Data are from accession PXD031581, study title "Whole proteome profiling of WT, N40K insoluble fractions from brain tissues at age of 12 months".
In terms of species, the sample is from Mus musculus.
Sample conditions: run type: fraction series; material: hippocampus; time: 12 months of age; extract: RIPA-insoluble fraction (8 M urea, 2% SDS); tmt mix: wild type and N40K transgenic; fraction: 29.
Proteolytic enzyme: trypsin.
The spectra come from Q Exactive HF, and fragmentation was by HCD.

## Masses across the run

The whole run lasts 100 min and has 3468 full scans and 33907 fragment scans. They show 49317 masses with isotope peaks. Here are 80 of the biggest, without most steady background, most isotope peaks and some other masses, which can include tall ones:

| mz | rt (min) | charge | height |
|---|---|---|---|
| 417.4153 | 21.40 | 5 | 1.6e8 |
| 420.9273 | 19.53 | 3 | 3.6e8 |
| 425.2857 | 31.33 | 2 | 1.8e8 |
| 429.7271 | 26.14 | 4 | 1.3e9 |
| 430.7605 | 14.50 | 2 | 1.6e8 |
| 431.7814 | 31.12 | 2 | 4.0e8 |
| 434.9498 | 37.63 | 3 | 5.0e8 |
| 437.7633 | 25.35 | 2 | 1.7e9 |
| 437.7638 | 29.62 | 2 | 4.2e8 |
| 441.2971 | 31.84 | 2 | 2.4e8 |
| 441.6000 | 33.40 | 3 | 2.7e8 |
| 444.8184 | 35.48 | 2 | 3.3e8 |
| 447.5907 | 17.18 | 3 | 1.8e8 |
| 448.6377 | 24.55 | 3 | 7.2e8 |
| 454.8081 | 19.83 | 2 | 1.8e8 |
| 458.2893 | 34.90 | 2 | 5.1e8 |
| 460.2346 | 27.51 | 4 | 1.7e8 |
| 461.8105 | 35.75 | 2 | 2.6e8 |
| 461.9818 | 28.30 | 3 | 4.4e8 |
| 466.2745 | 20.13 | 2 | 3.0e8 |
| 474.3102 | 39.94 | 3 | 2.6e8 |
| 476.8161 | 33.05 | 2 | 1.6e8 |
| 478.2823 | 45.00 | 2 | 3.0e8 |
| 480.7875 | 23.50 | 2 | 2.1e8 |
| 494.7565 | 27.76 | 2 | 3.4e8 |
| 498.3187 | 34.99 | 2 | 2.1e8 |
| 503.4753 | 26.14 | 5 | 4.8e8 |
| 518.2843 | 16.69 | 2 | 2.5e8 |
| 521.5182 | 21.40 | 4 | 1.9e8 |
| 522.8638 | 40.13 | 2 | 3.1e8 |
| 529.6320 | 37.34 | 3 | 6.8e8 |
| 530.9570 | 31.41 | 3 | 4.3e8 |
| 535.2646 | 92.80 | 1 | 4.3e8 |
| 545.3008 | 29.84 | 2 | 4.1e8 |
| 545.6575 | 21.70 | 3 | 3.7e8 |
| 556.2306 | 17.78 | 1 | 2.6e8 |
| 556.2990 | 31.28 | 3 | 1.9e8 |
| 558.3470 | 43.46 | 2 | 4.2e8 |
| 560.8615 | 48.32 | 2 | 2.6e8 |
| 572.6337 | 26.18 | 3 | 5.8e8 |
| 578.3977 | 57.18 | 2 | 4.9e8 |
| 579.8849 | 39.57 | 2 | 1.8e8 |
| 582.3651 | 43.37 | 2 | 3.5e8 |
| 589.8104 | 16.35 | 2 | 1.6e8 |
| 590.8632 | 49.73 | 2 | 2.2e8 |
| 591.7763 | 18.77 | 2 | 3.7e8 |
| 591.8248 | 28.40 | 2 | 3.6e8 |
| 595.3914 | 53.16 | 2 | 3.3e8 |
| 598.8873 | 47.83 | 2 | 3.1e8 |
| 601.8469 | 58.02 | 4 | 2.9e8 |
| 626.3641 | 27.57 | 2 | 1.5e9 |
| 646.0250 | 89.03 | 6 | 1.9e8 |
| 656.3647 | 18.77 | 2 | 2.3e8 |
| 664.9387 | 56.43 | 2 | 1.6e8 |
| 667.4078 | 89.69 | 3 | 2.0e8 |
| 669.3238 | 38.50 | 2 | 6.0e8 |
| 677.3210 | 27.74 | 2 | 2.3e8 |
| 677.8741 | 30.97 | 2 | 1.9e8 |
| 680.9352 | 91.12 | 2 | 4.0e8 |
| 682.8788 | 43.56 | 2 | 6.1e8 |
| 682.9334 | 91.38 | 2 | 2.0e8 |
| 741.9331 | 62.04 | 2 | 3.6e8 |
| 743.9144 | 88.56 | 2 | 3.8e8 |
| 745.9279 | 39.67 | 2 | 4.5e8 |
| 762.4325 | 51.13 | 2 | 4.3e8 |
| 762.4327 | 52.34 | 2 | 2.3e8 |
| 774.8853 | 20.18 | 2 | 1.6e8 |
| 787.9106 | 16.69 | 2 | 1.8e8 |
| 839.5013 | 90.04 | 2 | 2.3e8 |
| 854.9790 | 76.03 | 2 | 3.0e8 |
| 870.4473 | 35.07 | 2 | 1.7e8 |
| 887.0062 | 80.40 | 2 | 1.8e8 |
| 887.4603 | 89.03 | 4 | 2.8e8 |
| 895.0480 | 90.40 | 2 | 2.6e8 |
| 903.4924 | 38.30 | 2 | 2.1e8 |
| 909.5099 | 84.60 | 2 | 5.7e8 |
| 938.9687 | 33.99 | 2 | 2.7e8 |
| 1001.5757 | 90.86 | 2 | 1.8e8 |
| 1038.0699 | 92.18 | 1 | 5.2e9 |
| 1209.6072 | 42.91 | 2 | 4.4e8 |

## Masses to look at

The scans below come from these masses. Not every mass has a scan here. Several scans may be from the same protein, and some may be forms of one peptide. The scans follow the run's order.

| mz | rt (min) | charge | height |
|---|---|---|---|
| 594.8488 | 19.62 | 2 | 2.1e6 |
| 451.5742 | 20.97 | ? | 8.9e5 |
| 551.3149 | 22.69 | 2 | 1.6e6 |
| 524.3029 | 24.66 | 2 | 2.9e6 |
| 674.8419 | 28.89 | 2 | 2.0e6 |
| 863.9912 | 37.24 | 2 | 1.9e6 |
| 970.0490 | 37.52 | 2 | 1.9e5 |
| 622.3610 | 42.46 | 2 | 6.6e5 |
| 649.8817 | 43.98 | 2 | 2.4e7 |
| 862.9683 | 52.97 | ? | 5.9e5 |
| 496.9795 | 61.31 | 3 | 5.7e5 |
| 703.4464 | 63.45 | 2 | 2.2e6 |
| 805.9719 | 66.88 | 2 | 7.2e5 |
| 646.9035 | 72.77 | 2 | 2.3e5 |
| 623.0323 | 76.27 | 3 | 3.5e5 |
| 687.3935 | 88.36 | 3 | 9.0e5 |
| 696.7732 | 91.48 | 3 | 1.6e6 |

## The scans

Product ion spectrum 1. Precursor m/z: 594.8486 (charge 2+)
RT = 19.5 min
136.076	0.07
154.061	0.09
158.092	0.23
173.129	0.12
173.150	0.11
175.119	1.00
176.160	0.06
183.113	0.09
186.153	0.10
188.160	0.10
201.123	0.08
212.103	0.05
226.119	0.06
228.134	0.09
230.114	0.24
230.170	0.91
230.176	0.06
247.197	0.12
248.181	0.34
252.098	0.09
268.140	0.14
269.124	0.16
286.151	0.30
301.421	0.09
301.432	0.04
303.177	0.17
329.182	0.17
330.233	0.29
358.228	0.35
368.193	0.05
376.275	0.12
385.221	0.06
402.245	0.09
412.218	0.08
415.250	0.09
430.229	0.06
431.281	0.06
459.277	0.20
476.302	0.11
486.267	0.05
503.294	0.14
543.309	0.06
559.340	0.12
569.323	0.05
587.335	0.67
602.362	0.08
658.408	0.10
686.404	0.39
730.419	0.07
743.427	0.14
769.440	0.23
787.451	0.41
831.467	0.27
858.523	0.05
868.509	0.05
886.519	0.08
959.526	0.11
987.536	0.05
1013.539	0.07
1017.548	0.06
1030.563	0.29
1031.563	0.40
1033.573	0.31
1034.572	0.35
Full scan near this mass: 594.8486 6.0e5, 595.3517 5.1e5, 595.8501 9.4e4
Candidates, best first:
1) (tmt)-QTQVTVQR (confidence 99%)
Ions assigned:
136.076	0.07 = ?
154.061	0.09 = ?
158.092	0.23 = y1-NH3
173.129	0.12 = internal-VT-CO
173.150	0.11 = ?
175.119	1.00 = y1
176.160	0.06 = ?
183.113	0.09 = internal-VT-H2O
186.153	0.10 = ?
188.160	0.10 = ?
201.123	0.08 = internal-VT
212.103	0.05 = internal-TQ-H2O
226.119	0.06 = ?
228.134	0.09 = internal-QV
230.114	0.24 = internal-TQ
230.170	0.91 = tag ion
230.176	0.06 = ?
247.197	0.12 = ?
248.181	0.34 = ?
252.098	0.09 = ?
268.140	0.14 = ?
269.124	0.16 = ?
286.151	0.30 = y2-NH3
301.421	0.09 = ?
301.432	0.04 = ?
303.177	0.17 = y2
329.182	0.17 = internal-TQV
330.233	0.29 = a1
358.228	0.35 = b1
368.193	0.05 = ?
376.275	0.12 = ?
385.221	0.06 = y3-NH3
402.245	0.09 = y3
412.218	0.08 = ?
415.250	0.09 = ?
430.229	0.06 = internal-TQVT
431.281	0.06 = a2
459.277	0.20 = b2
476.302	0.11 = ?
486.267	0.05 = y4-NH3
503.294	0.14 = y4
543.309	0.06 = ?
559.340	0.12 = a3
569.323	0.05 = b3-H2O
587.335	0.67 = b3
602.362	0.08 = y5
658.408	0.10 = a4
686.404	0.39 = b4
730.419	0.07 = y6
743.427	0.14 = ?
769.440	0.23 = b5-H2O
787.451	0.41 = b5
831.467	0.27 = y7
858.523	0.05 = a6
868.509	0.05 = b6-H2O
886.519	0.08 = b6
959.526	0.11 = ?
987.536	0.05 = ?
1013.539	0.07 = ?
1017.548	0.06 = ?
1030.563	0.29 = ?
1031.563	0.40 = ?
1033.573	0.31 = ?
1034.572	0.35 = ?

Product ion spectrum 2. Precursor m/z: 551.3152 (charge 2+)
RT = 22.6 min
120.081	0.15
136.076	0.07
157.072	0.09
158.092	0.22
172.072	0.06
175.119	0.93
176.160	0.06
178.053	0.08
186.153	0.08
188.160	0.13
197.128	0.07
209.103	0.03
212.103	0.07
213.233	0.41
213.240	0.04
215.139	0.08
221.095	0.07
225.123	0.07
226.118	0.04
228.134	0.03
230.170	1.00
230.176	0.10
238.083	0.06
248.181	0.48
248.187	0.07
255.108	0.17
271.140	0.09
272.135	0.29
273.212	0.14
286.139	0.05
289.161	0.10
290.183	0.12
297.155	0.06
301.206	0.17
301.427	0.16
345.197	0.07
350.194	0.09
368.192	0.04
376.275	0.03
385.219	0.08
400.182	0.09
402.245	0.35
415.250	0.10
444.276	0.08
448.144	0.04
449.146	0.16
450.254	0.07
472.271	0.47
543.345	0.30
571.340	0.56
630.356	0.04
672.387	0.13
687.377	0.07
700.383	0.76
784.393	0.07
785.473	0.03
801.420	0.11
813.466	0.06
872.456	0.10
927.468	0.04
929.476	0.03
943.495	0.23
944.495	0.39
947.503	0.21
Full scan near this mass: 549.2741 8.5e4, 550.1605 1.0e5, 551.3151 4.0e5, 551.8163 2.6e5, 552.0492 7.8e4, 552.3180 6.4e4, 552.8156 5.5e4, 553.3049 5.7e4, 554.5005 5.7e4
Candidates, best first:
1) (tmt)-ANGVEINR (confidence 99%)
Ions assigned:
120.081	0.15 = ?
136.076	0.07 = ?
157.072	0.09 = ?
158.092	0.22 = y1-NH3
172.072	0.06 = internal-NG
175.119	0.93 = y1
176.160	0.06 = ?
178.053	0.08 = ?
186.153	0.08 = ?
188.160	0.13 = ?
197.128	0.07 = ?
209.103	0.03 = ?
212.103	0.07 = ?
213.233	0.41 = ?
213.240	0.04 = ?
215.139	0.08 = ?
221.095	0.07 = ?
225.123	0.07 = ?
226.118	0.04 = ?
228.134	0.03 = internal-IN
230.170	1.00 = tag ion
230.176	0.10 = ?
238.083	0.06 = ?
248.181	0.48 = ?
248.187	0.07 = ?
255.108	0.17 = ?
271.140	0.09 = internal-NGV
272.135	0.29 = y2-NH3
273.212	0.14 = a1
286.139	0.05 = internal-GVE
289.161	0.10 = y2
290.183	0.12 = ?
297.155	0.06 = ?
301.206	0.17 = b1
301.427	0.16 = ?
345.197	0.07 = ?
350.194	0.09 = ?
368.192	0.04 = ?
376.275	0.03 = ?
385.219	0.08 = y3-NH3
400.182	0.09 = internal-NGVE
402.245	0.35 = y3
415.250	0.10 = b2
444.276	0.08 = a3
448.144	0.04 = ?
449.146	0.16 = ?
450.254	0.07 = ?
472.271	0.47 = b3
543.345	0.30 = a4
571.340	0.56 = b4
630.356	0.04 = y5
672.387	0.13 = a5
687.377	0.07 = y6
700.383	0.76 = b5
784.393	0.07 = y7-NH3
785.473	0.03 = a6
801.420	0.11 = y7
813.466	0.06 = b6
872.456	0.10 = ?
927.468	0.04 = ?
929.476	0.03 = ?
943.495	0.23 = ?
944.495	0.39 = ?
947.503	0.21 = ?

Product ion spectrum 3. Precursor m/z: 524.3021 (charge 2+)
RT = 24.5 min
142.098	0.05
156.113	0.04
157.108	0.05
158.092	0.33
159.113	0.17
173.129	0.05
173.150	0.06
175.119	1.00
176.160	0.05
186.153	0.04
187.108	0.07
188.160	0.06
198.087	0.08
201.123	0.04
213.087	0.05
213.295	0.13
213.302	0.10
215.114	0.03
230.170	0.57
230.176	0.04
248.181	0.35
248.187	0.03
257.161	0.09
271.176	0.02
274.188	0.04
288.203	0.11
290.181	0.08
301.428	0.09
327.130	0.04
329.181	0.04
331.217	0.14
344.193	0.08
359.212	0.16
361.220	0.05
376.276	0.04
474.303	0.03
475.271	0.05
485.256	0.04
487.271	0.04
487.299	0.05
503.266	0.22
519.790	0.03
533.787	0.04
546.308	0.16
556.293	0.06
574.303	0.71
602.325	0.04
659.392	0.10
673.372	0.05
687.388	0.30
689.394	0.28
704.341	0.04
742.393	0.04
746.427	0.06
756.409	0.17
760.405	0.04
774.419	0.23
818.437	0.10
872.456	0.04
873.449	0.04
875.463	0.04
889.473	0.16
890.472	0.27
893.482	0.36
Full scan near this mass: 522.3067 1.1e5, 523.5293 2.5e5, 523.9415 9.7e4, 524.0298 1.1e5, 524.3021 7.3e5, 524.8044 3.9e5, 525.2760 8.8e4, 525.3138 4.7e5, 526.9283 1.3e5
Candidates, best first:
1) (tmt)-EGSALSVR (confidence 99%)
Ions assigned:
142.098	0.05 = ?
156.113	0.04 = ?
157.108	0.05 = y1-H2O
158.092	0.33 = y1-NH3
159.113	0.17 = internal-SV-CO
173.129	0.05 = internal-LS-CO
173.150	0.06 = ?
175.119	1.00 = y1
176.160	0.05 = ?
186.153	0.04 = ?
187.108	0.07 = internal-SV
188.160	0.06 = ?
198.087	0.08 = ?
201.123	0.04 = internal-LS
213.087	0.05 = ?
213.295	0.13 = ?
213.302	0.10 = ?
215.114	0.03 = ?
230.170	0.57 = tag ion
230.176	0.04 = ?
248.181	0.35 = ?
248.187	0.03 = ?
257.161	0.09 = y2-NH3
271.176	0.02 = ?
274.188	0.04 = y2
288.203	0.11 = ?
290.181	0.08 = ?
301.428	0.09 = ?
327.130	0.04 = ?
329.181	0.04 = internal-GSAL
331.217	0.14 = a1
344.193	0.08 = y3-NH3
359.212	0.16 = b1
361.220	0.05 = y3
376.276	0.04 = ?
474.303	0.03 = y4
475.271	0.05 = a3
485.256	0.04 = b3-H2O
487.271	0.04 = ?
487.299	0.05 = ?
503.266	0.22 = b3
519.790	0.03 = ?
533.787	0.04 = ?
546.308	0.16 = a4
556.293	0.06 = b4-H2O
574.303	0.71 = b4
602.325	0.04 = ?
659.392	0.10 = a5
673.372	0.05 = ?
687.388	0.30 = b5
689.394	0.28 = y7
704.341	0.04 = ?
742.393	0.04 = ?
746.427	0.06 = a6
756.409	0.17 = b6-H2O
760.405	0.04 = ?
774.419	0.23 = b6
818.437	0.10 = ?
872.456	0.04 = ?
873.449	0.04 = ?
875.463	0.04 = ?
889.473	0.16 = ?
890.472	0.27 = ?
893.482	0.36 = ?

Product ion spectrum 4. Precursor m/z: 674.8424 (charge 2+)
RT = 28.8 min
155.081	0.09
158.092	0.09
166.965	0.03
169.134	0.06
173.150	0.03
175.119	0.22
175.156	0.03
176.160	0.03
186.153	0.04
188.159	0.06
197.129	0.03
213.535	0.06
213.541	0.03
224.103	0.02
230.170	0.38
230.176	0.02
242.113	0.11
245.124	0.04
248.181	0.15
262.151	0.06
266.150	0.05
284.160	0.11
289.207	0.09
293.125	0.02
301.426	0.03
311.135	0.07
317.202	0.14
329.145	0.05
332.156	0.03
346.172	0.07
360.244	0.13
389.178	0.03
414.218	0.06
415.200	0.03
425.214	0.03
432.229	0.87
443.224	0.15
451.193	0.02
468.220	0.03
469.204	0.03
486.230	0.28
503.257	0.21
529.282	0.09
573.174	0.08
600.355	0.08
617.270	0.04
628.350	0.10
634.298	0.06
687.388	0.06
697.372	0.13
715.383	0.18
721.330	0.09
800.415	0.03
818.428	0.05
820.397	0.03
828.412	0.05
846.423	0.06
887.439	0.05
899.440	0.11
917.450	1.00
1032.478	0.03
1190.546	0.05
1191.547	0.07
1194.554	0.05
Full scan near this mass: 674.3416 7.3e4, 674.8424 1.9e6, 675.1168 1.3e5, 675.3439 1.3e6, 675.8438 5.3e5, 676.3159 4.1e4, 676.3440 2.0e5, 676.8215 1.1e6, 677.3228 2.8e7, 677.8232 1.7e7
Candidates, best first:
1) (tmt)-SDPVSMPGSSR (confidence 99%)
Ions assigned:
155.081	0.09 = internal-PG
158.092	0.09 = y1-NH3
166.965	0.03 = ?
169.134	0.06 = internal-PV-CO
173.150	0.03 = ?
175.119	0.22 = y1
175.156	0.03 = ?
176.160	0.03 = ?
186.153	0.04 = ?
188.159	0.06 = ?
197.129	0.03 = internal-PV
213.535	0.06 = ?
213.541	0.03 = ?
224.103	0.02 = internal-PGS-H2O
230.170	0.38 = tag ion
230.176	0.02 = ?
242.113	0.11 = internal-PGS
245.124	0.04 = y2-NH3
248.181	0.15 = ?
262.151	0.06 = y2
266.150	0.05 = internal-PVS-H2O
284.160	0.11 = internal-PVS
289.207	0.09 = a1
293.125	0.02 = ?
301.426	0.03 = ?
311.135	0.07 = ?
317.202	0.14 = b1
329.145	0.05 = internal-PGSS
332.156	0.03 = y3-NH3
346.172	0.07 = ?
360.244	0.13 = ?
389.178	0.03 = y4-NH3
414.218	0.06 = b2-H2O
415.200	0.03 = internal-PVSM
425.214	0.03 = ?
432.229	0.87 = b2
443.224	0.15 = ?
451.193	0.02 = ?
468.220	0.03 = ?
469.204	0.03 = ?
486.230	0.28 = y5-NH3
503.257	0.21 = y5
529.282	0.09 = b3
573.174	0.08 = ?
600.355	0.08 = a4
617.270	0.04 = y6-NH3
628.350	0.10 = b4
634.298	0.06 = y6
687.388	0.06 = a5
697.372	0.13 = b5-H2O
715.383	0.18 = b5
721.330	0.09 = y7
800.415	0.03 = ?
818.428	0.05 = a6
820.397	0.03 = y8
828.412	0.05 = b6-H2O
846.423	0.06 = b6
887.439	0.05 = ?
899.440	0.11 = y9-H2O
917.450	1.00 = y9
1032.478	0.03 = y10
1190.546	0.05 = ?
1191.547	0.07 = ?
1194.554	0.05 = ?

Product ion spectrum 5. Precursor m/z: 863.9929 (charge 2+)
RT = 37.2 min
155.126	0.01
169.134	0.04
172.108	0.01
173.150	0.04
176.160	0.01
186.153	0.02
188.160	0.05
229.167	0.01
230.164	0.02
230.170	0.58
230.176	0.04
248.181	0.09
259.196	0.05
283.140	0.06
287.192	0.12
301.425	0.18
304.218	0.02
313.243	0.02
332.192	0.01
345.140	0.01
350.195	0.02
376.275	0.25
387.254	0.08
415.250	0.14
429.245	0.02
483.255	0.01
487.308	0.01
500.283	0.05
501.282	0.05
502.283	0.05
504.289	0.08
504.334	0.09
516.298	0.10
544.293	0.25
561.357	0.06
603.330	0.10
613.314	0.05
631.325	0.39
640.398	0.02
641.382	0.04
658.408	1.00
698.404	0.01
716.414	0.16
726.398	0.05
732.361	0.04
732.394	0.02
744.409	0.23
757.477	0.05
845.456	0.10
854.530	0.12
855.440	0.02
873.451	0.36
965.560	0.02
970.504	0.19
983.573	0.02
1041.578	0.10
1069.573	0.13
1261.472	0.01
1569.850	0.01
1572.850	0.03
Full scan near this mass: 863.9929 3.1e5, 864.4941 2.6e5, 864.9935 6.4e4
Candidates, best first:
1) (tmt)-GQESIEPVPGQK(tmt) (confidence 99%)
Ions assigned:
155.126	0.01 = ?
169.134	0.04 = ?
172.108	0.01 = ?
173.150	0.04 = ?
176.160	0.01 = ?
186.153	0.02 = ?
188.160	0.05 = ?
229.167	0.01 = ?
230.164	0.02 = ?
230.170	0.58 = tag ion
230.176	0.04 = ?
248.181	0.09 = ?
259.196	0.05 = a1
283.140	0.06 = internal-PGQ
287.192	0.12 = b1
301.425	0.18 = ?
304.218	0.02 = ?
313.243	0.02 = ?
332.192	0.01 = ?
345.140	0.01 = internal-QES
350.195	0.02 = ?
376.275	0.25 = y1
387.254	0.08 = a2
415.250	0.14 = b2
429.245	0.02 = ?
483.255	0.01 = ?
487.308	0.01 = y2-NH3
500.283	0.05 = ?
501.282	0.05 = ?
502.283	0.05 = ?
504.289	0.08 = ?
504.334	0.09 = y2
516.298	0.10 = a3
544.293	0.25 = b3
561.357	0.06 = y3
603.330	0.10 = a4
613.314	0.05 = b4-H2O
631.325	0.39 = b4
640.398	0.02 = y4-H2O
641.382	0.04 = y4-NH3
658.408	1.00 = y4
698.404	0.01 = ?
716.414	0.16 = a5
726.398	0.05 = b5-H2O
732.361	0.04 = ?
732.394	0.02 = ?
744.409	0.23 = b5
757.477	0.05 = y5
845.456	0.10 = a6
854.530	0.12 = y6
855.440	0.02 = b6-H2O
873.451	0.36 = b6
965.560	0.02 = y7-H2O
970.504	0.19 = b7
983.573	0.02 = y7
1041.578	0.10 = a8
1069.573	0.13 = b8
1261.472	0.01 = ?
1569.850	0.01 = ?
1572.850	0.03 = ?

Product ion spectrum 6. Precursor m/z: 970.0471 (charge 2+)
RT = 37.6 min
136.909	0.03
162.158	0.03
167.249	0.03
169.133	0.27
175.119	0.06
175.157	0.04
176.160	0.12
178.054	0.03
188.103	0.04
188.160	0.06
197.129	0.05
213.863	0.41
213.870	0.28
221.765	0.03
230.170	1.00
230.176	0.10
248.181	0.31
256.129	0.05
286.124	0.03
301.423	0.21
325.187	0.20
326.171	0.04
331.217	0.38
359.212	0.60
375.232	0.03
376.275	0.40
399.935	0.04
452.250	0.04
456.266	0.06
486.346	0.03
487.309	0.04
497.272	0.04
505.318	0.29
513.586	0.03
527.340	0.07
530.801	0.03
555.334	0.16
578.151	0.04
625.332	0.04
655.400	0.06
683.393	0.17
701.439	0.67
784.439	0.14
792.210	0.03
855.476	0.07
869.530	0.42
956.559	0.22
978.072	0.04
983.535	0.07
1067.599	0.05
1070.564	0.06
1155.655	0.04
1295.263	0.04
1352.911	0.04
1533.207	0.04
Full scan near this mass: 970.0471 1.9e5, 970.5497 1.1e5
Candidates, best first:
1) (tmt)-EPVQTAQSPAPVEK(tmt) (confidence 99%)
Ions assigned:
136.909	0.03 = ?
162.158	0.03 = ?
167.249	0.03 = ?
169.133	0.27 = internal-PV-CO
175.119	0.06 = ?
175.157	0.04 = ?
176.160	0.12 = ?
178.054	0.03 = ?
188.103	0.04 = ?
188.160	0.06 = ?
197.129	0.05 = internal-PV
213.863	0.41 = ?
213.870	0.28 = ?
221.765	0.03 = ?
230.170	1.00 = tag ion
230.176	0.10 = ?
248.181	0.31 = ?
256.129	0.05 = internal-SPA
286.124	0.03 = ?
301.423	0.21 = ?
325.187	0.20 = internal-PVQ
326.171	0.04 = internal-PVE
331.217	0.38 = a1
359.212	0.60 = b1
375.232	0.03 = ?
376.275	0.40 = y1
399.935	0.04 = ?
452.250	0.04 = ?
456.266	0.06 = b2
486.346	0.03 = ?
487.309	0.04 = y2-H2O
497.272	0.04 = internal-PVQTA
505.318	0.29 = y2
513.586	0.03 = ?
527.340	0.07 = a3
530.801	0.03 = ?
555.334	0.16 = b3
578.151	0.04 = ?
625.332	0.04 = internal-PVQTAQ
655.400	0.06 = a4
683.393	0.17 = b4
701.439	0.67 = y4
784.439	0.14 = b5
792.210	0.03 = ?
855.476	0.07 = b6
869.530	0.42 = y6
956.559	0.22 = y7
978.072	0.04 = ?
983.535	0.07 = b7
1067.599	0.05 = y8-NH3
1070.564	0.06 = b8
1155.655	0.04 = y9
1295.263	0.04 = ?
1352.911	0.04 = ?
1533.207	0.04 = ?

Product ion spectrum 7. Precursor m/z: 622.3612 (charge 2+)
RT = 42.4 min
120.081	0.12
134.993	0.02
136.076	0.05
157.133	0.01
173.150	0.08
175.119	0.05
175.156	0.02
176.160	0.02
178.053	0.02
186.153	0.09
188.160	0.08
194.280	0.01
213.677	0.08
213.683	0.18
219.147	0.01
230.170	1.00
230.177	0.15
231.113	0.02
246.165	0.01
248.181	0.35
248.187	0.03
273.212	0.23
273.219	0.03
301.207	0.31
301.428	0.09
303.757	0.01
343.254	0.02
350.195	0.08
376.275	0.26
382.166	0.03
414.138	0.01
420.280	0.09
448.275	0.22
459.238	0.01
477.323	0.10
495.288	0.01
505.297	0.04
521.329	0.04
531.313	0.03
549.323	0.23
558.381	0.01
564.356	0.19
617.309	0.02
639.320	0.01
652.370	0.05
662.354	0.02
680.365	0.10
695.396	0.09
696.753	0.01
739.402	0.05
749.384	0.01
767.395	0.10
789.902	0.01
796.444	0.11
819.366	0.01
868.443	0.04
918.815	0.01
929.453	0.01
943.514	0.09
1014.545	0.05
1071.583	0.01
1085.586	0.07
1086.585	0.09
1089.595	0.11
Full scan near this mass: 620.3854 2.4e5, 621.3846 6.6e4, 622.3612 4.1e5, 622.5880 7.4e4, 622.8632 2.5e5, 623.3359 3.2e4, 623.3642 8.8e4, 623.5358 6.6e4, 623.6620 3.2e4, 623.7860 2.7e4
Candidates, best first:
1) (tmt)-AFTMSTK(tmt) (confidence 99%)
Ions assigned:
120.081	0.12 = immonium F
134.993	0.02 = ?
136.076	0.05 = ?
157.133	0.01 = ?
173.150	0.08 = ?
175.119	0.05 = ?
175.156	0.02 = ?
176.160	0.02 = ?
178.053	0.02 = ?
186.153	0.09 = ?
188.160	0.08 = ?
194.280	0.01 = ?
213.677	0.08 = ?
213.683	0.18 = ?
219.147	0.01 = ?
230.170	1.00 = tag ion
230.177	0.15 = ?
231.113	0.02 = ?
246.165	0.01 = ?
248.181	0.35 = ?
248.187	0.03 = ?
273.212	0.23 = a1
273.219	0.03 = ?
301.207	0.31 = b1
301.428	0.09 = ?
303.757	0.01 = ?
343.254	0.02 = ?
350.195	0.08 = ?
376.275	0.26 = y1
382.166	0.03 = ?
414.138	0.01 = ?
420.280	0.09 = a2
448.275	0.22 = b2
459.238	0.01 = ?
477.323	0.10 = y2
495.288	0.01 = ?
505.297	0.04 = ?
521.329	0.04 = a3
531.313	0.03 = b3-H2O
549.323	0.23 = b3
558.381	0.01 = ?
564.356	0.19 = y3
617.309	0.02 = ?
639.320	0.01 = ?
652.370	0.05 = a4
662.354	0.02 = b4-H2O
680.365	0.10 = b4
695.396	0.09 = y4
696.753	0.01 = ?
739.402	0.05 = a5
749.384	0.01 = b5-H2O
767.395	0.10 = b5
789.902	0.01 = ?
796.444	0.11 = y5
819.366	0.01 = ?
868.443	0.04 = b6
918.815	0.01 = ?
929.453	0.01 = ?
943.514	0.09 = y6
1014.545	0.05 = ?
1071.583	0.01 = ?
1085.586	0.07 = ?
1086.585	0.09 = ?
1089.595	0.11 = ?

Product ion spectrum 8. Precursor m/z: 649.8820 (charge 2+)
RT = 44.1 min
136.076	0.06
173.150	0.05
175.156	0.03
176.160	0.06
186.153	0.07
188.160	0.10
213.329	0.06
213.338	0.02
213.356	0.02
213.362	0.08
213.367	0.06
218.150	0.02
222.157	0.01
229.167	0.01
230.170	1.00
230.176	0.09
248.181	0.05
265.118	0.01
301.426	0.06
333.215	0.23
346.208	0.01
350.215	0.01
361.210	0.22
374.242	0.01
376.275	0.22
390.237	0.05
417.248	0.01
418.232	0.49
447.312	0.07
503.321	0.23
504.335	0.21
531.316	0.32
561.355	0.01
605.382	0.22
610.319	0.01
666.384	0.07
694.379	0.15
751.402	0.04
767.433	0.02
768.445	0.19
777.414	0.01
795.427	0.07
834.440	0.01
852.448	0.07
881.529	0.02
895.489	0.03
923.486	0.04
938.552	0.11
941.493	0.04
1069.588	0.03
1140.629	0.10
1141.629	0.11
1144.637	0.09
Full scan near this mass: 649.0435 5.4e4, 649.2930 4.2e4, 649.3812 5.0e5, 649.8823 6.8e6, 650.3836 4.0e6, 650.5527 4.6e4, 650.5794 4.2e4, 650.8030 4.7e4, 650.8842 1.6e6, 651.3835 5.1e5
Candidates, best first:
1) (tmt)-MGIYTGAK(tmt) (confidence 99%)
Ions assigned:
136.076	0.06 = immonium Y
173.150	0.05 = ?
175.156	0.03 = ?
176.160	0.06 = ?
186.153	0.07 = ?
188.160	0.10 = ?
213.329	0.06 = ?
213.338	0.02 = ?
213.356	0.02 = ?
213.362	0.08 = ?
213.367	0.06 = ?
218.150	0.02 = ?
222.157	0.01 = ?
229.167	0.01 = ?
230.170	1.00 = tag ion
230.176	0.09 = ?
248.181	0.05 = ?
265.118	0.01 = internal-YT
301.426	0.06 = ?
333.215	0.23 = a1
346.208	0.01 = ?
350.215	0.01 = ?
361.210	0.22 = b1
374.242	0.01 = ?
376.275	0.22 = y1
390.237	0.05 = a2
417.248	0.01 = ?
418.232	0.49 = b2
447.312	0.07 = y2
503.321	0.23 = a3
504.335	0.21 = y3
531.316	0.32 = b3
561.355	0.01 = ?
605.382	0.22 = y4
610.319	0.01 = ?
666.384	0.07 = a4
694.379	0.15 = b4
751.402	0.04 = ?
767.433	0.02 = a5
768.445	0.19 = y5
777.414	0.01 = b5-H2O
795.427	0.07 = b5
834.440	0.01 = b6-H2O
852.448	0.07 = b6
881.529	0.02 = y6
895.489	0.03 = a7
923.486	0.04 = b7
938.552	0.11 = y7
941.493	0.04 = ?
1069.588	0.03 = ?
1140.629	0.10 = ?
1141.629	0.11 = ?
1144.637	0.09 = ?

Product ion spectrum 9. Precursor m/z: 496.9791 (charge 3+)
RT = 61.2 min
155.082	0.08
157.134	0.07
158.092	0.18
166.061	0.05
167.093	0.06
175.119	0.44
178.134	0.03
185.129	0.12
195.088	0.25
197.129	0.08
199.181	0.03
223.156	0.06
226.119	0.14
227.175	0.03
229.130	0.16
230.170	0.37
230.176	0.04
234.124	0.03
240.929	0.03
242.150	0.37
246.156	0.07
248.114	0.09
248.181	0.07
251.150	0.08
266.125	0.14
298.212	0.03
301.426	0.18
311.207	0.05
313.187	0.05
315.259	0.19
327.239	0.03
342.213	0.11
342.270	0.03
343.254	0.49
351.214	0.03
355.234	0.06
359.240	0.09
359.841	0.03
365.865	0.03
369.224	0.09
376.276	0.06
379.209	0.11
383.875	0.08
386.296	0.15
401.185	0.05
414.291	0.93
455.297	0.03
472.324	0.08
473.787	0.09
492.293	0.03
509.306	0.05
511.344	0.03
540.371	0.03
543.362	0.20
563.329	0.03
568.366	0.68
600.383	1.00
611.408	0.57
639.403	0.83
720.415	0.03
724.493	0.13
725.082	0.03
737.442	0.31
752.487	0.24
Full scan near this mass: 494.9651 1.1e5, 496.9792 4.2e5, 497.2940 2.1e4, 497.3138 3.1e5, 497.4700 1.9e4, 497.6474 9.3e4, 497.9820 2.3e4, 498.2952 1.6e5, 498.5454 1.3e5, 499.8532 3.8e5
Candidates, best first:
1) (tmt)-LAPGALHGALLAR (confidence 99%)
Ions assigned:
155.082	0.08 = internal-PG
157.134	0.07 = internal-AL-CO
158.092	0.18 = y1-NH3
166.061	0.05 = ?
167.093	0.06 = internal-HG-CO
175.119	0.44 = y1
178.134	0.03 = ?
185.129	0.12 = internal-AL
195.088	0.25 = internal-HG
197.129	0.08 = ?
199.181	0.03 = internal-LL-CO
223.156	0.06 = internal-LH-CO
226.119	0.14 = internal-APG
227.175	0.03 = internal-LL
229.130	0.16 = y2-NH3
230.170	0.37 = tag ion
230.176	0.04 = ?
234.124	0.03 = ?
240.929	0.03 = ?
242.150	0.37 = internal-GAL
246.156	0.07 = y2
248.114	0.09 = ?
248.181	0.07 = ?
251.150	0.08 = internal-LH
266.125	0.14 = internal-HGA
298.212	0.03 = internal-ALL
301.426	0.18 = ?
311.207	0.05 = ?
313.187	0.05 = ?
315.259	0.19 = a1
327.239	0.03 = ?
342.213	0.11 = y3-NH3
342.270	0.03 = ?
343.254	0.49 = b1
351.214	0.03 = ?
355.234	0.06 = internal-GALL
359.240	0.09 = y3
359.841	0.03 = ?
365.865	0.03 = ?
369.224	0.09 = y7^2
376.276	0.06 = ?
379.209	0.11 = internal-GALH
383.875	0.08 = ?
386.296	0.15 = a2
401.185	0.05 = ?
414.291	0.93 = b2
455.297	0.03 = y4-NH3
472.324	0.08 = y4
473.787	0.09 = b8^2
492.293	0.03 = ?
509.306	0.05 = b9^2
511.344	0.03 = b3
540.371	0.03 = a4
543.362	0.20 = y5
563.329	0.03 = ?
568.366	0.68 = b4
600.383	1.00 = y6
611.408	0.57 = a5
639.403	0.83 = b5
720.415	0.03 = y7-NH3
724.493	0.13 = a6
725.082	0.03 = ?
737.442	0.31 = y7
752.487	0.24 = b6

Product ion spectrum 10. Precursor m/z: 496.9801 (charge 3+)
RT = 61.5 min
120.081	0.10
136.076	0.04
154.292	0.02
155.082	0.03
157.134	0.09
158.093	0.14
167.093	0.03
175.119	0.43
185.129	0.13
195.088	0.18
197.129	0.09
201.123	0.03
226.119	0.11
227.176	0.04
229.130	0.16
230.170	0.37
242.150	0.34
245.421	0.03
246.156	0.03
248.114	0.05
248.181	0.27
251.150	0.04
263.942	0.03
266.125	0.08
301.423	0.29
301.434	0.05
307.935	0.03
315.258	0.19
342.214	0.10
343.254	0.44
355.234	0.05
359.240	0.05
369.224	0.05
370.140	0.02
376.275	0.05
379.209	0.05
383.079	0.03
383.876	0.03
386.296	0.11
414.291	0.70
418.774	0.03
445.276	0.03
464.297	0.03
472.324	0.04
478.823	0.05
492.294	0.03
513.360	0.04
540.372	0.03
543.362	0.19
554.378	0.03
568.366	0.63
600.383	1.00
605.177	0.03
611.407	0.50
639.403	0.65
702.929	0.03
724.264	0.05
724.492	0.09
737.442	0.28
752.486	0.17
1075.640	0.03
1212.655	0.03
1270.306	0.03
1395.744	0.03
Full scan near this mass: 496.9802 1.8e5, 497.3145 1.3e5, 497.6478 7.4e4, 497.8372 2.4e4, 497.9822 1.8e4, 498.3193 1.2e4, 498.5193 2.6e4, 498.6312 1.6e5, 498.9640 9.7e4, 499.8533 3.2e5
The same precursor as scan 9 and at about the same time. The peaks in common include scan 9's y1, y2, y3, y4, y5, y6, y7 and y7^2.
Candidates, best first:
1) (tmt)-LAPGALHGALLAR (confidence 99%)
Ions assigned:
120.081	0.10 = ?
136.076	0.04 = ?
154.292	0.02 = ?
155.082	0.03 = internal-PG
157.134	0.09 = internal-AL-CO
158.093	0.14 = y1-NH3
167.093	0.03 = internal-HG-CO
175.119	0.43 = y1
185.129	0.13 = internal-AL
195.088	0.18 = internal-HG
197.129	0.09 = ?
201.123	0.03 = ?
226.119	0.11 = internal-APG
227.176	0.04 = internal-LL
229.130	0.16 = y2-NH3
230.170	0.37 = tag ion
242.150	0.34 = internal-GAL
245.421	0.03 = ?
246.156	0.03 = y2
248.114	0.05 = ?
248.181	0.27 = ?
251.150	0.04 = internal-LH
263.942	0.03 = ?
266.125	0.08 = internal-HGA
301.423	0.29 = ?
301.434	0.05 = ?
307.935	0.03 = ?
315.258	0.19 = a1
342.214	0.10 = y3-NH3
343.254	0.44 = b1
355.234	0.05 = internal-GALL
359.240	0.05 = y3
369.224	0.05 = y7^2
370.140	0.02 = ?
376.275	0.05 = ?
379.209	0.05 = internal-GALH
383.079	0.03 = ?
383.876	0.03 = ?
386.296	0.11 = a2
414.291	0.70 = b2
418.774	0.03 = ?
445.276	0.03 = b7^2
464.297	0.03 = ?
472.324	0.04 = y4
478.823	0.05 = ?
492.294	0.03 = ?
513.360	0.04 = ?
540.372	0.03 = a4
543.362	0.19 = y5
554.378	0.03 = ?
568.366	0.63 = b4
600.383	1.00 = y6
605.177	0.03 = ?
611.407	0.50 = a5
639.403	0.65 = b5
702.929	0.03 = ?
724.264	0.05 = ?
724.492	0.09 = a6
737.442	0.28 = y7
752.486	0.17 = b6
1075.640	0.03 = y11
1212.655	0.03 = ?
1270.306	0.03 = ?
1395.744	0.03 = ?

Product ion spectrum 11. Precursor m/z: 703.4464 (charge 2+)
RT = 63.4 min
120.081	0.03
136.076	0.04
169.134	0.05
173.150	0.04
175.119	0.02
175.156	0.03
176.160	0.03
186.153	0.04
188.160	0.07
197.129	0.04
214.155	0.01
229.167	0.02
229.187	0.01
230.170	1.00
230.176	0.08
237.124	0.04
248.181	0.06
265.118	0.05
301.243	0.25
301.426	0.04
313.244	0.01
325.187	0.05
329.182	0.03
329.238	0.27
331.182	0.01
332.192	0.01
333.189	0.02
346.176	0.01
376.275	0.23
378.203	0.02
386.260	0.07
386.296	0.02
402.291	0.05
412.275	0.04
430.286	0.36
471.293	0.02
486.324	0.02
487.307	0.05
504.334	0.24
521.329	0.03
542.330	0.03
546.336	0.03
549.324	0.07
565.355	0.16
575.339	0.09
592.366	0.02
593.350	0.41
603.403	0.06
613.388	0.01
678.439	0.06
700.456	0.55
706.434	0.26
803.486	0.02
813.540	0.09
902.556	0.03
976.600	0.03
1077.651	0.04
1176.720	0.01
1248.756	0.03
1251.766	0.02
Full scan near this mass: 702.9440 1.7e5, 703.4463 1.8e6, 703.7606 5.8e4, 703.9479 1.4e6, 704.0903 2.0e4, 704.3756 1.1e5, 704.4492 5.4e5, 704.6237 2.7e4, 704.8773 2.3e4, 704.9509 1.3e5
Candidates, best first:
1) (tmt)-VTYLPVQK(tmt) (confidence 99%)
Ions assigned:
120.081	0.03 = ?
136.076	0.04 = immonium Y
169.134	0.05 = internal-PV-CO
173.150	0.04 = ?
175.119	0.02 = ?
175.156	0.03 = ?
176.160	0.03 = ?
186.153	0.04 = ?
188.160	0.07 = ?
197.129	0.04 = internal-PV
214.155	0.01 = ?
229.167	0.02 = ?
229.187	0.01 = ?
230.170	1.00 = tag ion
230.176	0.08 = ?
237.124	0.04 = internal-TY-CO
248.181	0.06 = ?
265.118	0.05 = internal-TY
301.243	0.25 = a1
301.426	0.04 = ?
313.244	0.01 = ?
325.187	0.05 = internal-PVQ
329.182	0.03 = ?
329.238	0.27 = b1
331.182	0.01 = ?
332.192	0.01 = ?
333.189	0.02 = ?
346.176	0.01 = ?
376.275	0.23 = y1
378.203	0.02 = internal-TYL
386.260	0.07 = ?
386.296	0.02 = ?
402.291	0.05 = a2
412.275	0.04 = b2-H2O
430.286	0.36 = b2
471.293	0.02 = ?
486.324	0.02 = y2-H2O
487.307	0.05 = y2-NH3
504.334	0.24 = y2
521.329	0.03 = ?
542.330	0.03 = ?
546.336	0.03 = ?
549.324	0.07 = ?
565.355	0.16 = a3
575.339	0.09 = b3-H2O
592.366	0.02 = ?
593.350	0.41 = b3
603.403	0.06 = y3
613.388	0.01 = ?
678.439	0.06 = a4
700.456	0.55 = y4
706.434	0.26 = b4
803.486	0.02 = b5
813.540	0.09 = y5
902.556	0.03 = b6
976.600	0.03 = y6
1077.651	0.04 = y7
1176.720	0.01 = ?
1248.756	0.03 = ?
1251.766	0.02 = ?

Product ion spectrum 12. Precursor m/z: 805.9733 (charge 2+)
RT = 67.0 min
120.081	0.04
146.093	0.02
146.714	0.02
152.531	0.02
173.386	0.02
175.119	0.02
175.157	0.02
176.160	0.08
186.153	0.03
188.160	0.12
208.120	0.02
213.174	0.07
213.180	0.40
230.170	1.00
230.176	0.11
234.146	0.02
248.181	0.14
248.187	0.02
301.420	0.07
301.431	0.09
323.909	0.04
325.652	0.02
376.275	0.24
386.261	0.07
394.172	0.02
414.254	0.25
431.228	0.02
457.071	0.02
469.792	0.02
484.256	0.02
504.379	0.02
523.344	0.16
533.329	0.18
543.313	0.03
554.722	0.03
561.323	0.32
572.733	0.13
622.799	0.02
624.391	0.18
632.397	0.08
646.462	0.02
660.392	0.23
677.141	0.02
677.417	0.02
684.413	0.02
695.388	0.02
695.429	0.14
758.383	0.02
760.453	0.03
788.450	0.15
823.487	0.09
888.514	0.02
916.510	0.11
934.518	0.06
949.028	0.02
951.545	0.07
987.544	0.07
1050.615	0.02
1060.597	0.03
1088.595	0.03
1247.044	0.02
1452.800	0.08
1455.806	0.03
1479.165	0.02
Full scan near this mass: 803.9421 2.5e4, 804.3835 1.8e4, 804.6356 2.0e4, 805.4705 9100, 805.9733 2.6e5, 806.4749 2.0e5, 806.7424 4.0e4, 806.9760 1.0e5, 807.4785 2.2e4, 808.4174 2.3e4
Candidates, best first:
1) (tmt)-PSFVQQATFK(tmt) (confidence 99%)
Ions assigned:
120.081	0.04 = immonium F
146.093	0.02 = ?
146.714	0.02 = ?
152.531	0.02 = ?
173.386	0.02 = ?
175.119	0.02 = ?
175.157	0.02 = ?
176.160	0.08 = ?
186.153	0.03 = ?
188.160	0.12 = ?
208.120	0.02 = ?
213.174	0.07 = ?
213.180	0.40 = ?
230.170	1.00 = tag ion
230.176	0.11 = ?
234.146	0.02 = ?
248.181	0.14 = ?
248.187	0.02 = ?
301.420	0.07 = ?
301.431	0.09 = ?
323.909	0.04 = ?
325.652	0.02 = ?
376.275	0.24 = y1
386.261	0.07 = a2
394.172	0.02 = ?
414.254	0.25 = b2
431.228	0.02 = ?
457.071	0.02 = ?
469.792	0.02 = ?
484.256	0.02 = ?
504.379	0.02 = ?
523.344	0.16 = y2
533.329	0.18 = a3
543.313	0.03 = b3-H2O
554.722	0.03 = ?
561.323	0.32 = b3
572.733	0.13 = ?
622.799	0.02 = ?
624.391	0.18 = y3
632.397	0.08 = a4
646.462	0.02 = ?
660.392	0.23 = b4
677.141	0.02 = ?
677.417	0.02 = y4-H2O
684.413	0.02 = ?
695.388	0.02 = ?
695.429	0.14 = y4
758.383	0.02 = ?
760.453	0.03 = a5
788.450	0.15 = b5
823.487	0.09 = y5
888.514	0.02 = a6
916.510	0.11 = b6
934.518	0.06 = y6-NH3
949.028	0.02 = ?
951.545	0.07 = y6
987.544	0.07 = b7
1050.615	0.02 = y7
1060.597	0.03 = a8
1088.595	0.03 = b8
1247.044	0.02 = ?
1452.800	0.08 = ?
1455.806	0.03 = ?
1479.165	0.02 = ?

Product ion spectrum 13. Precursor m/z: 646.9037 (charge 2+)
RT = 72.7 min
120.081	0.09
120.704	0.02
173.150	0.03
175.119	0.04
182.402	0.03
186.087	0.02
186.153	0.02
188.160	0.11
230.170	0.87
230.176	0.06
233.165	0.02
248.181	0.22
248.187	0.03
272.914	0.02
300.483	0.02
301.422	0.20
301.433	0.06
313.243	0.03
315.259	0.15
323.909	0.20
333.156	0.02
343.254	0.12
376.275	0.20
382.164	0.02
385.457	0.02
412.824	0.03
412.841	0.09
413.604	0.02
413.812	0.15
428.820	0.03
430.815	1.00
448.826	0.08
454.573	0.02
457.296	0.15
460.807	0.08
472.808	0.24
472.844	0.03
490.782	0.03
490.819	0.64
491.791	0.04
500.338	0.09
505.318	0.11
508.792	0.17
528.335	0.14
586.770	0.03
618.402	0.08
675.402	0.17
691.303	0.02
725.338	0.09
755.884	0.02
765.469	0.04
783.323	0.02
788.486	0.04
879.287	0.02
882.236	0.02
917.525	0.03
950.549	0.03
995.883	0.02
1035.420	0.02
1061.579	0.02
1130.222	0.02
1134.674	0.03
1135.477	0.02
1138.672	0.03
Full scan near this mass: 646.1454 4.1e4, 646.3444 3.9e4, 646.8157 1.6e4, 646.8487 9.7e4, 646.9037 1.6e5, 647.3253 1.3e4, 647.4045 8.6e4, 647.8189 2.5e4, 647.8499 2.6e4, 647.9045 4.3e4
Candidates, best first:
1) (tmt)-INAFIEK(tmt) (confidence 50%)
2) (tmt)-LNAFLEK(tmt) (confidence 50%)
Ions assigned (first sequence):
120.081	0.09 = immonium F
120.704	0.02 = ?
173.150	0.03 = ?
175.119	0.04 = ?
182.402	0.03 = ?
186.087	0.02 = ?
186.153	0.02 = ?
188.160	0.11 = ?
230.170	0.87 = tag ion
230.176	0.06 = ?
233.165	0.02 = ?
248.181	0.22 = ?
248.187	0.03 = ?
272.914	0.02 = ?
300.483	0.02 = ?
301.422	0.20 = ?
301.433	0.06 = ?
313.243	0.03 = ?
315.259	0.15 = a1
323.909	0.20 = ?
333.156	0.02 = internal-NAF
343.254	0.12 = b1
376.275	0.20 = y1
382.164	0.02 = ?
385.457	0.02 = ?
412.824	0.03 = ?
412.841	0.09 = ?
413.604	0.02 = ?
413.812	0.15 = ?
428.820	0.03 = ?
430.815	1.00 = ?
448.826	0.08 = ?
454.573	0.02 = ?
457.296	0.15 = b2
460.807	0.08 = ?
472.808	0.24 = ?
472.844	0.03 = ?
490.782	0.03 = ?
490.819	0.64 = ?
491.791	0.04 = ?
500.338	0.09 = a3
505.318	0.11 = y2
508.792	0.17 = ?
528.335	0.14 = b3
586.770	0.03 = ?
618.402	0.08 = y3
675.402	0.17 = b4
691.303	0.02 = ?
725.338	0.09 = ?
755.884	0.02 = ?
765.469	0.04 = y4
783.323	0.02 = ?
788.486	0.04 = b5
879.287	0.02 = ?
882.236	0.02 = ?
917.525	0.03 = b6
950.549	0.03 = y6
995.883	0.02 = ?
1035.420	0.02 = ?
1061.579	0.02 = ?
1130.222	0.02 = ?
1134.674	0.03 = ?
1135.477	0.02 = ?
1138.672	0.03 = ?

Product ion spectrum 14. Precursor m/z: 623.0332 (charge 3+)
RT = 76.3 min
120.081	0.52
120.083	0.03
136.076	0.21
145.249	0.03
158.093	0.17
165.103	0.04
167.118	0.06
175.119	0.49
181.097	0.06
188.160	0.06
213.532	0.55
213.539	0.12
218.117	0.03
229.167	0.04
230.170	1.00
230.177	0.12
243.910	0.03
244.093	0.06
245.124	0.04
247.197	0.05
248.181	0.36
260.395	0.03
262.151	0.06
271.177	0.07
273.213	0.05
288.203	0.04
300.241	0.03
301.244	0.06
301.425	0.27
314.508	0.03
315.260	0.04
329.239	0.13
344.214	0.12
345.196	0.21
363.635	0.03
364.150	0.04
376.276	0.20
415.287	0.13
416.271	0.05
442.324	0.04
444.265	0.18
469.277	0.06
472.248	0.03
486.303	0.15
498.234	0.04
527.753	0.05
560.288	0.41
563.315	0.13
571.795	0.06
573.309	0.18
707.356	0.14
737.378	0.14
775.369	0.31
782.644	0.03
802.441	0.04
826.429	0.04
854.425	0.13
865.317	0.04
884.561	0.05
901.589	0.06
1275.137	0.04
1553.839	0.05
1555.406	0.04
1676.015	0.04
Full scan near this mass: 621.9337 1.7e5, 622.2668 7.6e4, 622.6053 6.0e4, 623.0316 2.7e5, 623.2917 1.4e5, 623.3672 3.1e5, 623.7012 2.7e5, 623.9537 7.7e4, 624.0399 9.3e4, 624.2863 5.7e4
Candidates, best first:
1) (tmt)-NTDFFIGK(tmt)PTLR (confidence 95%)
Ions assigned:
120.081	0.52 = immonium F
120.083	0.03 = ?
136.076	0.21 = ?
145.249	0.03 = ?
158.093	0.17 = y1-NH3
165.103	0.04 = ?
167.118	0.06 = ?
175.119	0.49 = y1
181.097	0.06 = ?
188.160	0.06 = ?
213.532	0.55 = ?
213.539	0.12 = ?
218.117	0.03 = ?
229.167	0.04 = ?
230.170	1.00 = tag ion
230.177	0.12 = ?
243.910	0.03 = ?
244.093	0.06 = ?
245.124	0.04 = ?
247.197	0.05 = ?
248.181	0.36 = ?
260.395	0.03 = ?
262.151	0.06 = ?
271.177	0.07 = y2-NH3
273.213	0.05 = ?
288.203	0.04 = y2
300.241	0.03 = ?
301.244	0.06 = ?
301.425	0.27 = ?
314.508	0.03 = ?
315.260	0.04 = ?
329.239	0.13 = ?
344.214	0.12 = b1
345.196	0.21 = ?
363.635	0.03 = ?
364.150	0.04 = internal-TDF
376.276	0.20 = ?
415.287	0.13 = ?
416.271	0.05 = ?
442.324	0.04 = ?
444.265	0.18 = ?
469.277	0.06 = y4-NH3
472.248	0.03 = ?
486.303	0.15 = y4
498.234	0.04 = ?
527.753	0.05 = ?
560.288	0.41 = b3
563.315	0.13 = ?
571.795	0.06 = ?
573.309	0.18 = ?
707.356	0.14 = b4
737.378	0.14 = ?
775.369	0.31 = ?
782.644	0.03 = ?
802.441	0.04 = ?
826.429	0.04 = a5
854.425	0.13 = b5
865.317	0.04 = ?
884.561	0.05 = ?
901.589	0.06 = ?
1275.137	0.04 = ?
1553.839	0.05 = ?
1555.406	0.04 = ?
1676.015	0.04 = ?

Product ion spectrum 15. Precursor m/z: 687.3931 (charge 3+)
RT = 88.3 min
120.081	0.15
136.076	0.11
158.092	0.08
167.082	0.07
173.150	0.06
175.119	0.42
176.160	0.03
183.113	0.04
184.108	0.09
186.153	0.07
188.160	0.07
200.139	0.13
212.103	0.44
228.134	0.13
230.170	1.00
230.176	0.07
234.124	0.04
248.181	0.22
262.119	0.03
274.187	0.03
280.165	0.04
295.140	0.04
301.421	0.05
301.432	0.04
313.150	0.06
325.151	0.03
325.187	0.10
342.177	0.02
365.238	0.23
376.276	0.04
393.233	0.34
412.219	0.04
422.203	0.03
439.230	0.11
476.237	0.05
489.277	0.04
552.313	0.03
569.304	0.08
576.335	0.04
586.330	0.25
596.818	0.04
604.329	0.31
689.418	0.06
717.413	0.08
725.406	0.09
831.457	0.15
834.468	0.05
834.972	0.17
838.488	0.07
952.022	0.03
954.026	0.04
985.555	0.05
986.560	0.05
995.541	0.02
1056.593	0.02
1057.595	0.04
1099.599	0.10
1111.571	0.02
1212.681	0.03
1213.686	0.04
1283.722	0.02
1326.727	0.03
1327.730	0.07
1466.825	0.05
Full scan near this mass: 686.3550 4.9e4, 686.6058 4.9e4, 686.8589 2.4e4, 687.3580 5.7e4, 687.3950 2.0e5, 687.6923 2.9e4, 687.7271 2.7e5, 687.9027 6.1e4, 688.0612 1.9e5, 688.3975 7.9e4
Candidates, best first:
1) (tmt)-YPNININFLRPSQVR (confidence 99%)
Ions assigned:
120.081	0.15 = immonium F
136.076	0.11 = immonium Y
158.092	0.08 = y1-NH3
167.082	0.07 = ?
173.150	0.06 = ?
175.119	0.42 = y1
176.160	0.03 = ?
183.113	0.04 = ?
184.108	0.09 = internal-PN-CO
186.153	0.07 = ?
188.160	0.07 = ?
200.139	0.13 = internal-NI-CO
212.103	0.44 = internal-PN
228.134	0.13 = internal-NI
230.170	1.00 = tag ion
230.176	0.07 = ?
234.124	0.04 = internal-NF-CO
248.181	0.22 = ?
262.119	0.03 = internal-NF
274.187	0.03 = y2
280.165	0.04 = ?
295.140	0.04 = internal-PSQ-H2O
301.421	0.05 = ?
301.432	0.04 = ?
313.150	0.06 = internal-PSQ
325.151	0.03 = ?
325.187	0.10 = internal-PNI
342.177	0.02 = internal-NIN
365.238	0.23 = a1
376.276	0.04 = ?
393.233	0.34 = b1
412.219	0.04 = internal-PSQV
422.203	0.03 = ?
439.230	0.11 = internal-PNIN
476.237	0.05 = ?
489.277	0.04 = y4
552.313	0.03 = internal-PNINI
569.304	0.08 = y5-NH3
576.335	0.04 = a3
586.330	0.25 = y5
596.818	0.04 = ?
604.329	0.31 = b3
689.418	0.06 = a4
717.413	0.08 = b4
725.406	0.09 = y6-NH3
831.457	0.15 = b5
834.468	0.05 = y14^2
834.972	0.17 = ?
838.488	0.07 = y7-NH3
952.022	0.03 = ?
954.026	0.04 = ?
985.555	0.05 = y8-NH3
986.560	0.05 = y8-NH3 13C
995.541	0.02 = ?
1056.593	0.02 = ?
1057.595	0.04 = ?
1099.599	0.10 = y9-NH3
1111.571	0.02 = ?
1212.681	0.03 = y10-NH3
1213.686	0.04 = y10-NH3 13C
1283.722	0.02 = ?
1326.727	0.03 = y11-NH3
1327.730	0.07 = ?
1466.825	0.05 = ?

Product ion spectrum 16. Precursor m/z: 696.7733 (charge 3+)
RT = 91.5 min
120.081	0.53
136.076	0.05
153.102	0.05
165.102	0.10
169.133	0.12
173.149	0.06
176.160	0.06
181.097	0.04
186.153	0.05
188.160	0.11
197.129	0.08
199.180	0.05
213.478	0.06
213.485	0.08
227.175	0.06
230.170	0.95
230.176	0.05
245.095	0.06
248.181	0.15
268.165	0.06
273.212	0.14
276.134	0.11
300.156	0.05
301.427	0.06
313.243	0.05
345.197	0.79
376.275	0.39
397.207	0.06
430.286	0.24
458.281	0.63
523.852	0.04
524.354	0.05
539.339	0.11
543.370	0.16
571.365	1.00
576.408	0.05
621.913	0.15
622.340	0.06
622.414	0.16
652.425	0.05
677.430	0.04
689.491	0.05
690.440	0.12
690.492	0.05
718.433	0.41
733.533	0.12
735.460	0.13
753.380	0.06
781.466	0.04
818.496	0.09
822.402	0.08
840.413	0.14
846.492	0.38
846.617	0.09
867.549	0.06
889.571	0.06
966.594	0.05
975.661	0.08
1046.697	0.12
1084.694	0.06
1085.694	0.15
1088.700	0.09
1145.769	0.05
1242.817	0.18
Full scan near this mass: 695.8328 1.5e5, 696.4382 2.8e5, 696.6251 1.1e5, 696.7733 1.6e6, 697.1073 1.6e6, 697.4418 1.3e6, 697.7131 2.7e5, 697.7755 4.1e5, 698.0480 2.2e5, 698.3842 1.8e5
Candidates, best first:
1) (tmt)-DLLFQPVAELK(tmt)K(tmt) (confidence 99%)
Ions assigned:
120.081	0.53 = immonium F
136.076	0.05 = ?
153.102	0.05 = ?
165.102	0.10 = ?
169.133	0.12 = internal-PV-CO
173.149	0.06 = ?
176.160	0.06 = ?
181.097	0.04 = ?
186.153	0.05 = ?
188.160	0.11 = ?
197.129	0.08 = internal-PV
199.180	0.05 = internal-LL-CO
213.478	0.06 = ?
213.485	0.08 = ?
227.175	0.06 = internal-LL
230.170	0.95 = tag ion
230.176	0.05 = ?
245.095	0.06 = ?
248.181	0.15 = ?
268.165	0.06 = internal-PVA
273.212	0.14 = ?
276.134	0.11 = internal-FQ
300.156	0.05 = internal-VAE
301.427	0.06 = ?
313.243	0.05 = ?
345.197	0.79 = b1
376.275	0.39 = y1
397.207	0.06 = internal-PVAE
430.286	0.24 = a2
458.281	0.63 = b2
523.852	0.04 = y5^2
524.354	0.05 = y5^2 13C
539.339	0.11 = ?
543.370	0.16 = a3
571.365	1.00 = b3
576.408	0.05 = ?
621.913	0.15 = y7^2
622.340	0.06 = ?
622.414	0.16 = y7^2 13C
652.425	0.05 = ?
677.430	0.04 = y8-NH3^2
689.491	0.05 = ?
690.440	0.12 = a4
690.492	0.05 = ?
718.433	0.41 = b4
733.533	0.12 = y2
735.460	0.13 = ?
753.380	0.06 = ?
781.466	0.04 = ?
818.496	0.09 = a5
822.402	0.08 = ?
840.413	0.14 = ?
846.492	0.38 = b5
846.617	0.09 = y3
867.549	0.06 = internal-PVAELK(tmt)
889.571	0.06 = ?
966.594	0.05 = ?
975.661	0.08 = y4
1046.697	0.12 = y5
1084.694	0.06 = ?
1085.694	0.15 = ?
1088.700	0.09 = ?
1145.769	0.05 = y6
1242.817	0.18 = y7

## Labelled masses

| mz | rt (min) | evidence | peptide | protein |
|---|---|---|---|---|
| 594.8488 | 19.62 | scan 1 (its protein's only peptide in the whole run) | (tmt)-QTQVTVQR | Uvrag (rests on one peptide) |
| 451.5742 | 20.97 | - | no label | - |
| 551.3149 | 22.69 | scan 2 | (tmt)-ANGVEINR | Prpf6 |
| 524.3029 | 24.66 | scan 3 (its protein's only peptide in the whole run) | (tmt)-EGSALSVR | Kcnj10 (rests on one peptide) |
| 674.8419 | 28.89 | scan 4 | (tmt)-SDPVSMPGSSR | Bcas3 |
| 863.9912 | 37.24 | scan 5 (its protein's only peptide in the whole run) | (tmt)-GQESIEPVPGQK(tmt) | Eif2b3 (rests on one peptide) |
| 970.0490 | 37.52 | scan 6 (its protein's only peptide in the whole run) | (tmt)-EPVQTAQSPAPVEK(tmt) | Scaf8 (rests on one peptide) |
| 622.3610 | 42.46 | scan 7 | (tmt)-AFTMSTK(tmt) | Npc1 |
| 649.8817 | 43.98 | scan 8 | (tmt)-MGIYTGAK(tmt) | Pfkp |
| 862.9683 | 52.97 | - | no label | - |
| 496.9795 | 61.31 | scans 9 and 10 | (tmt)-LAPGALHGALLAR | Fbrsl1 |
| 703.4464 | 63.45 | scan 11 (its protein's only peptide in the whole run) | (tmt)-VTYLPVQK(tmt) | Nfs1 (rests on one peptide) |
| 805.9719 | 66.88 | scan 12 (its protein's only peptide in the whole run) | (tmt)-PSFVQQATFK(tmt) | Hivep2 (rests on one peptide) |
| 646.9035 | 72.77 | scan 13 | (tmt)-INAFIEK(tmt) (I or L uncertain) | Mgat5 (or a close relative) |
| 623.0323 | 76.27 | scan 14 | (tmt)-NTDFFIGK(tmt)PTLR | Mgat5 |
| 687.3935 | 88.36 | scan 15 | (tmt)-YPNININFLRPSQVR | Mical3 |
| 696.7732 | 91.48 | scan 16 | (tmt)-DLLFQPVAELK(tmt)K(tmt) | Pfkp |

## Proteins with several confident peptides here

- Scans 8 and 16: 2 peptides of ATP-dependent 6-phosphofructokinase, platelet type (Pfkp, Q9WUA3). These scans cover residues 48-55 and 725-736 of its 784 residues.
- Scans 13 and 14: 2 peptides of Alpha-1,6-mannosylglycoprotein 6-beta-N-acetylglucosaminyltransferase A (Mgat5, Q8R4G6). These scans cover residues 546-557 and 615-621 of its 740 residues. 1 of the peptides could also come from a close relative.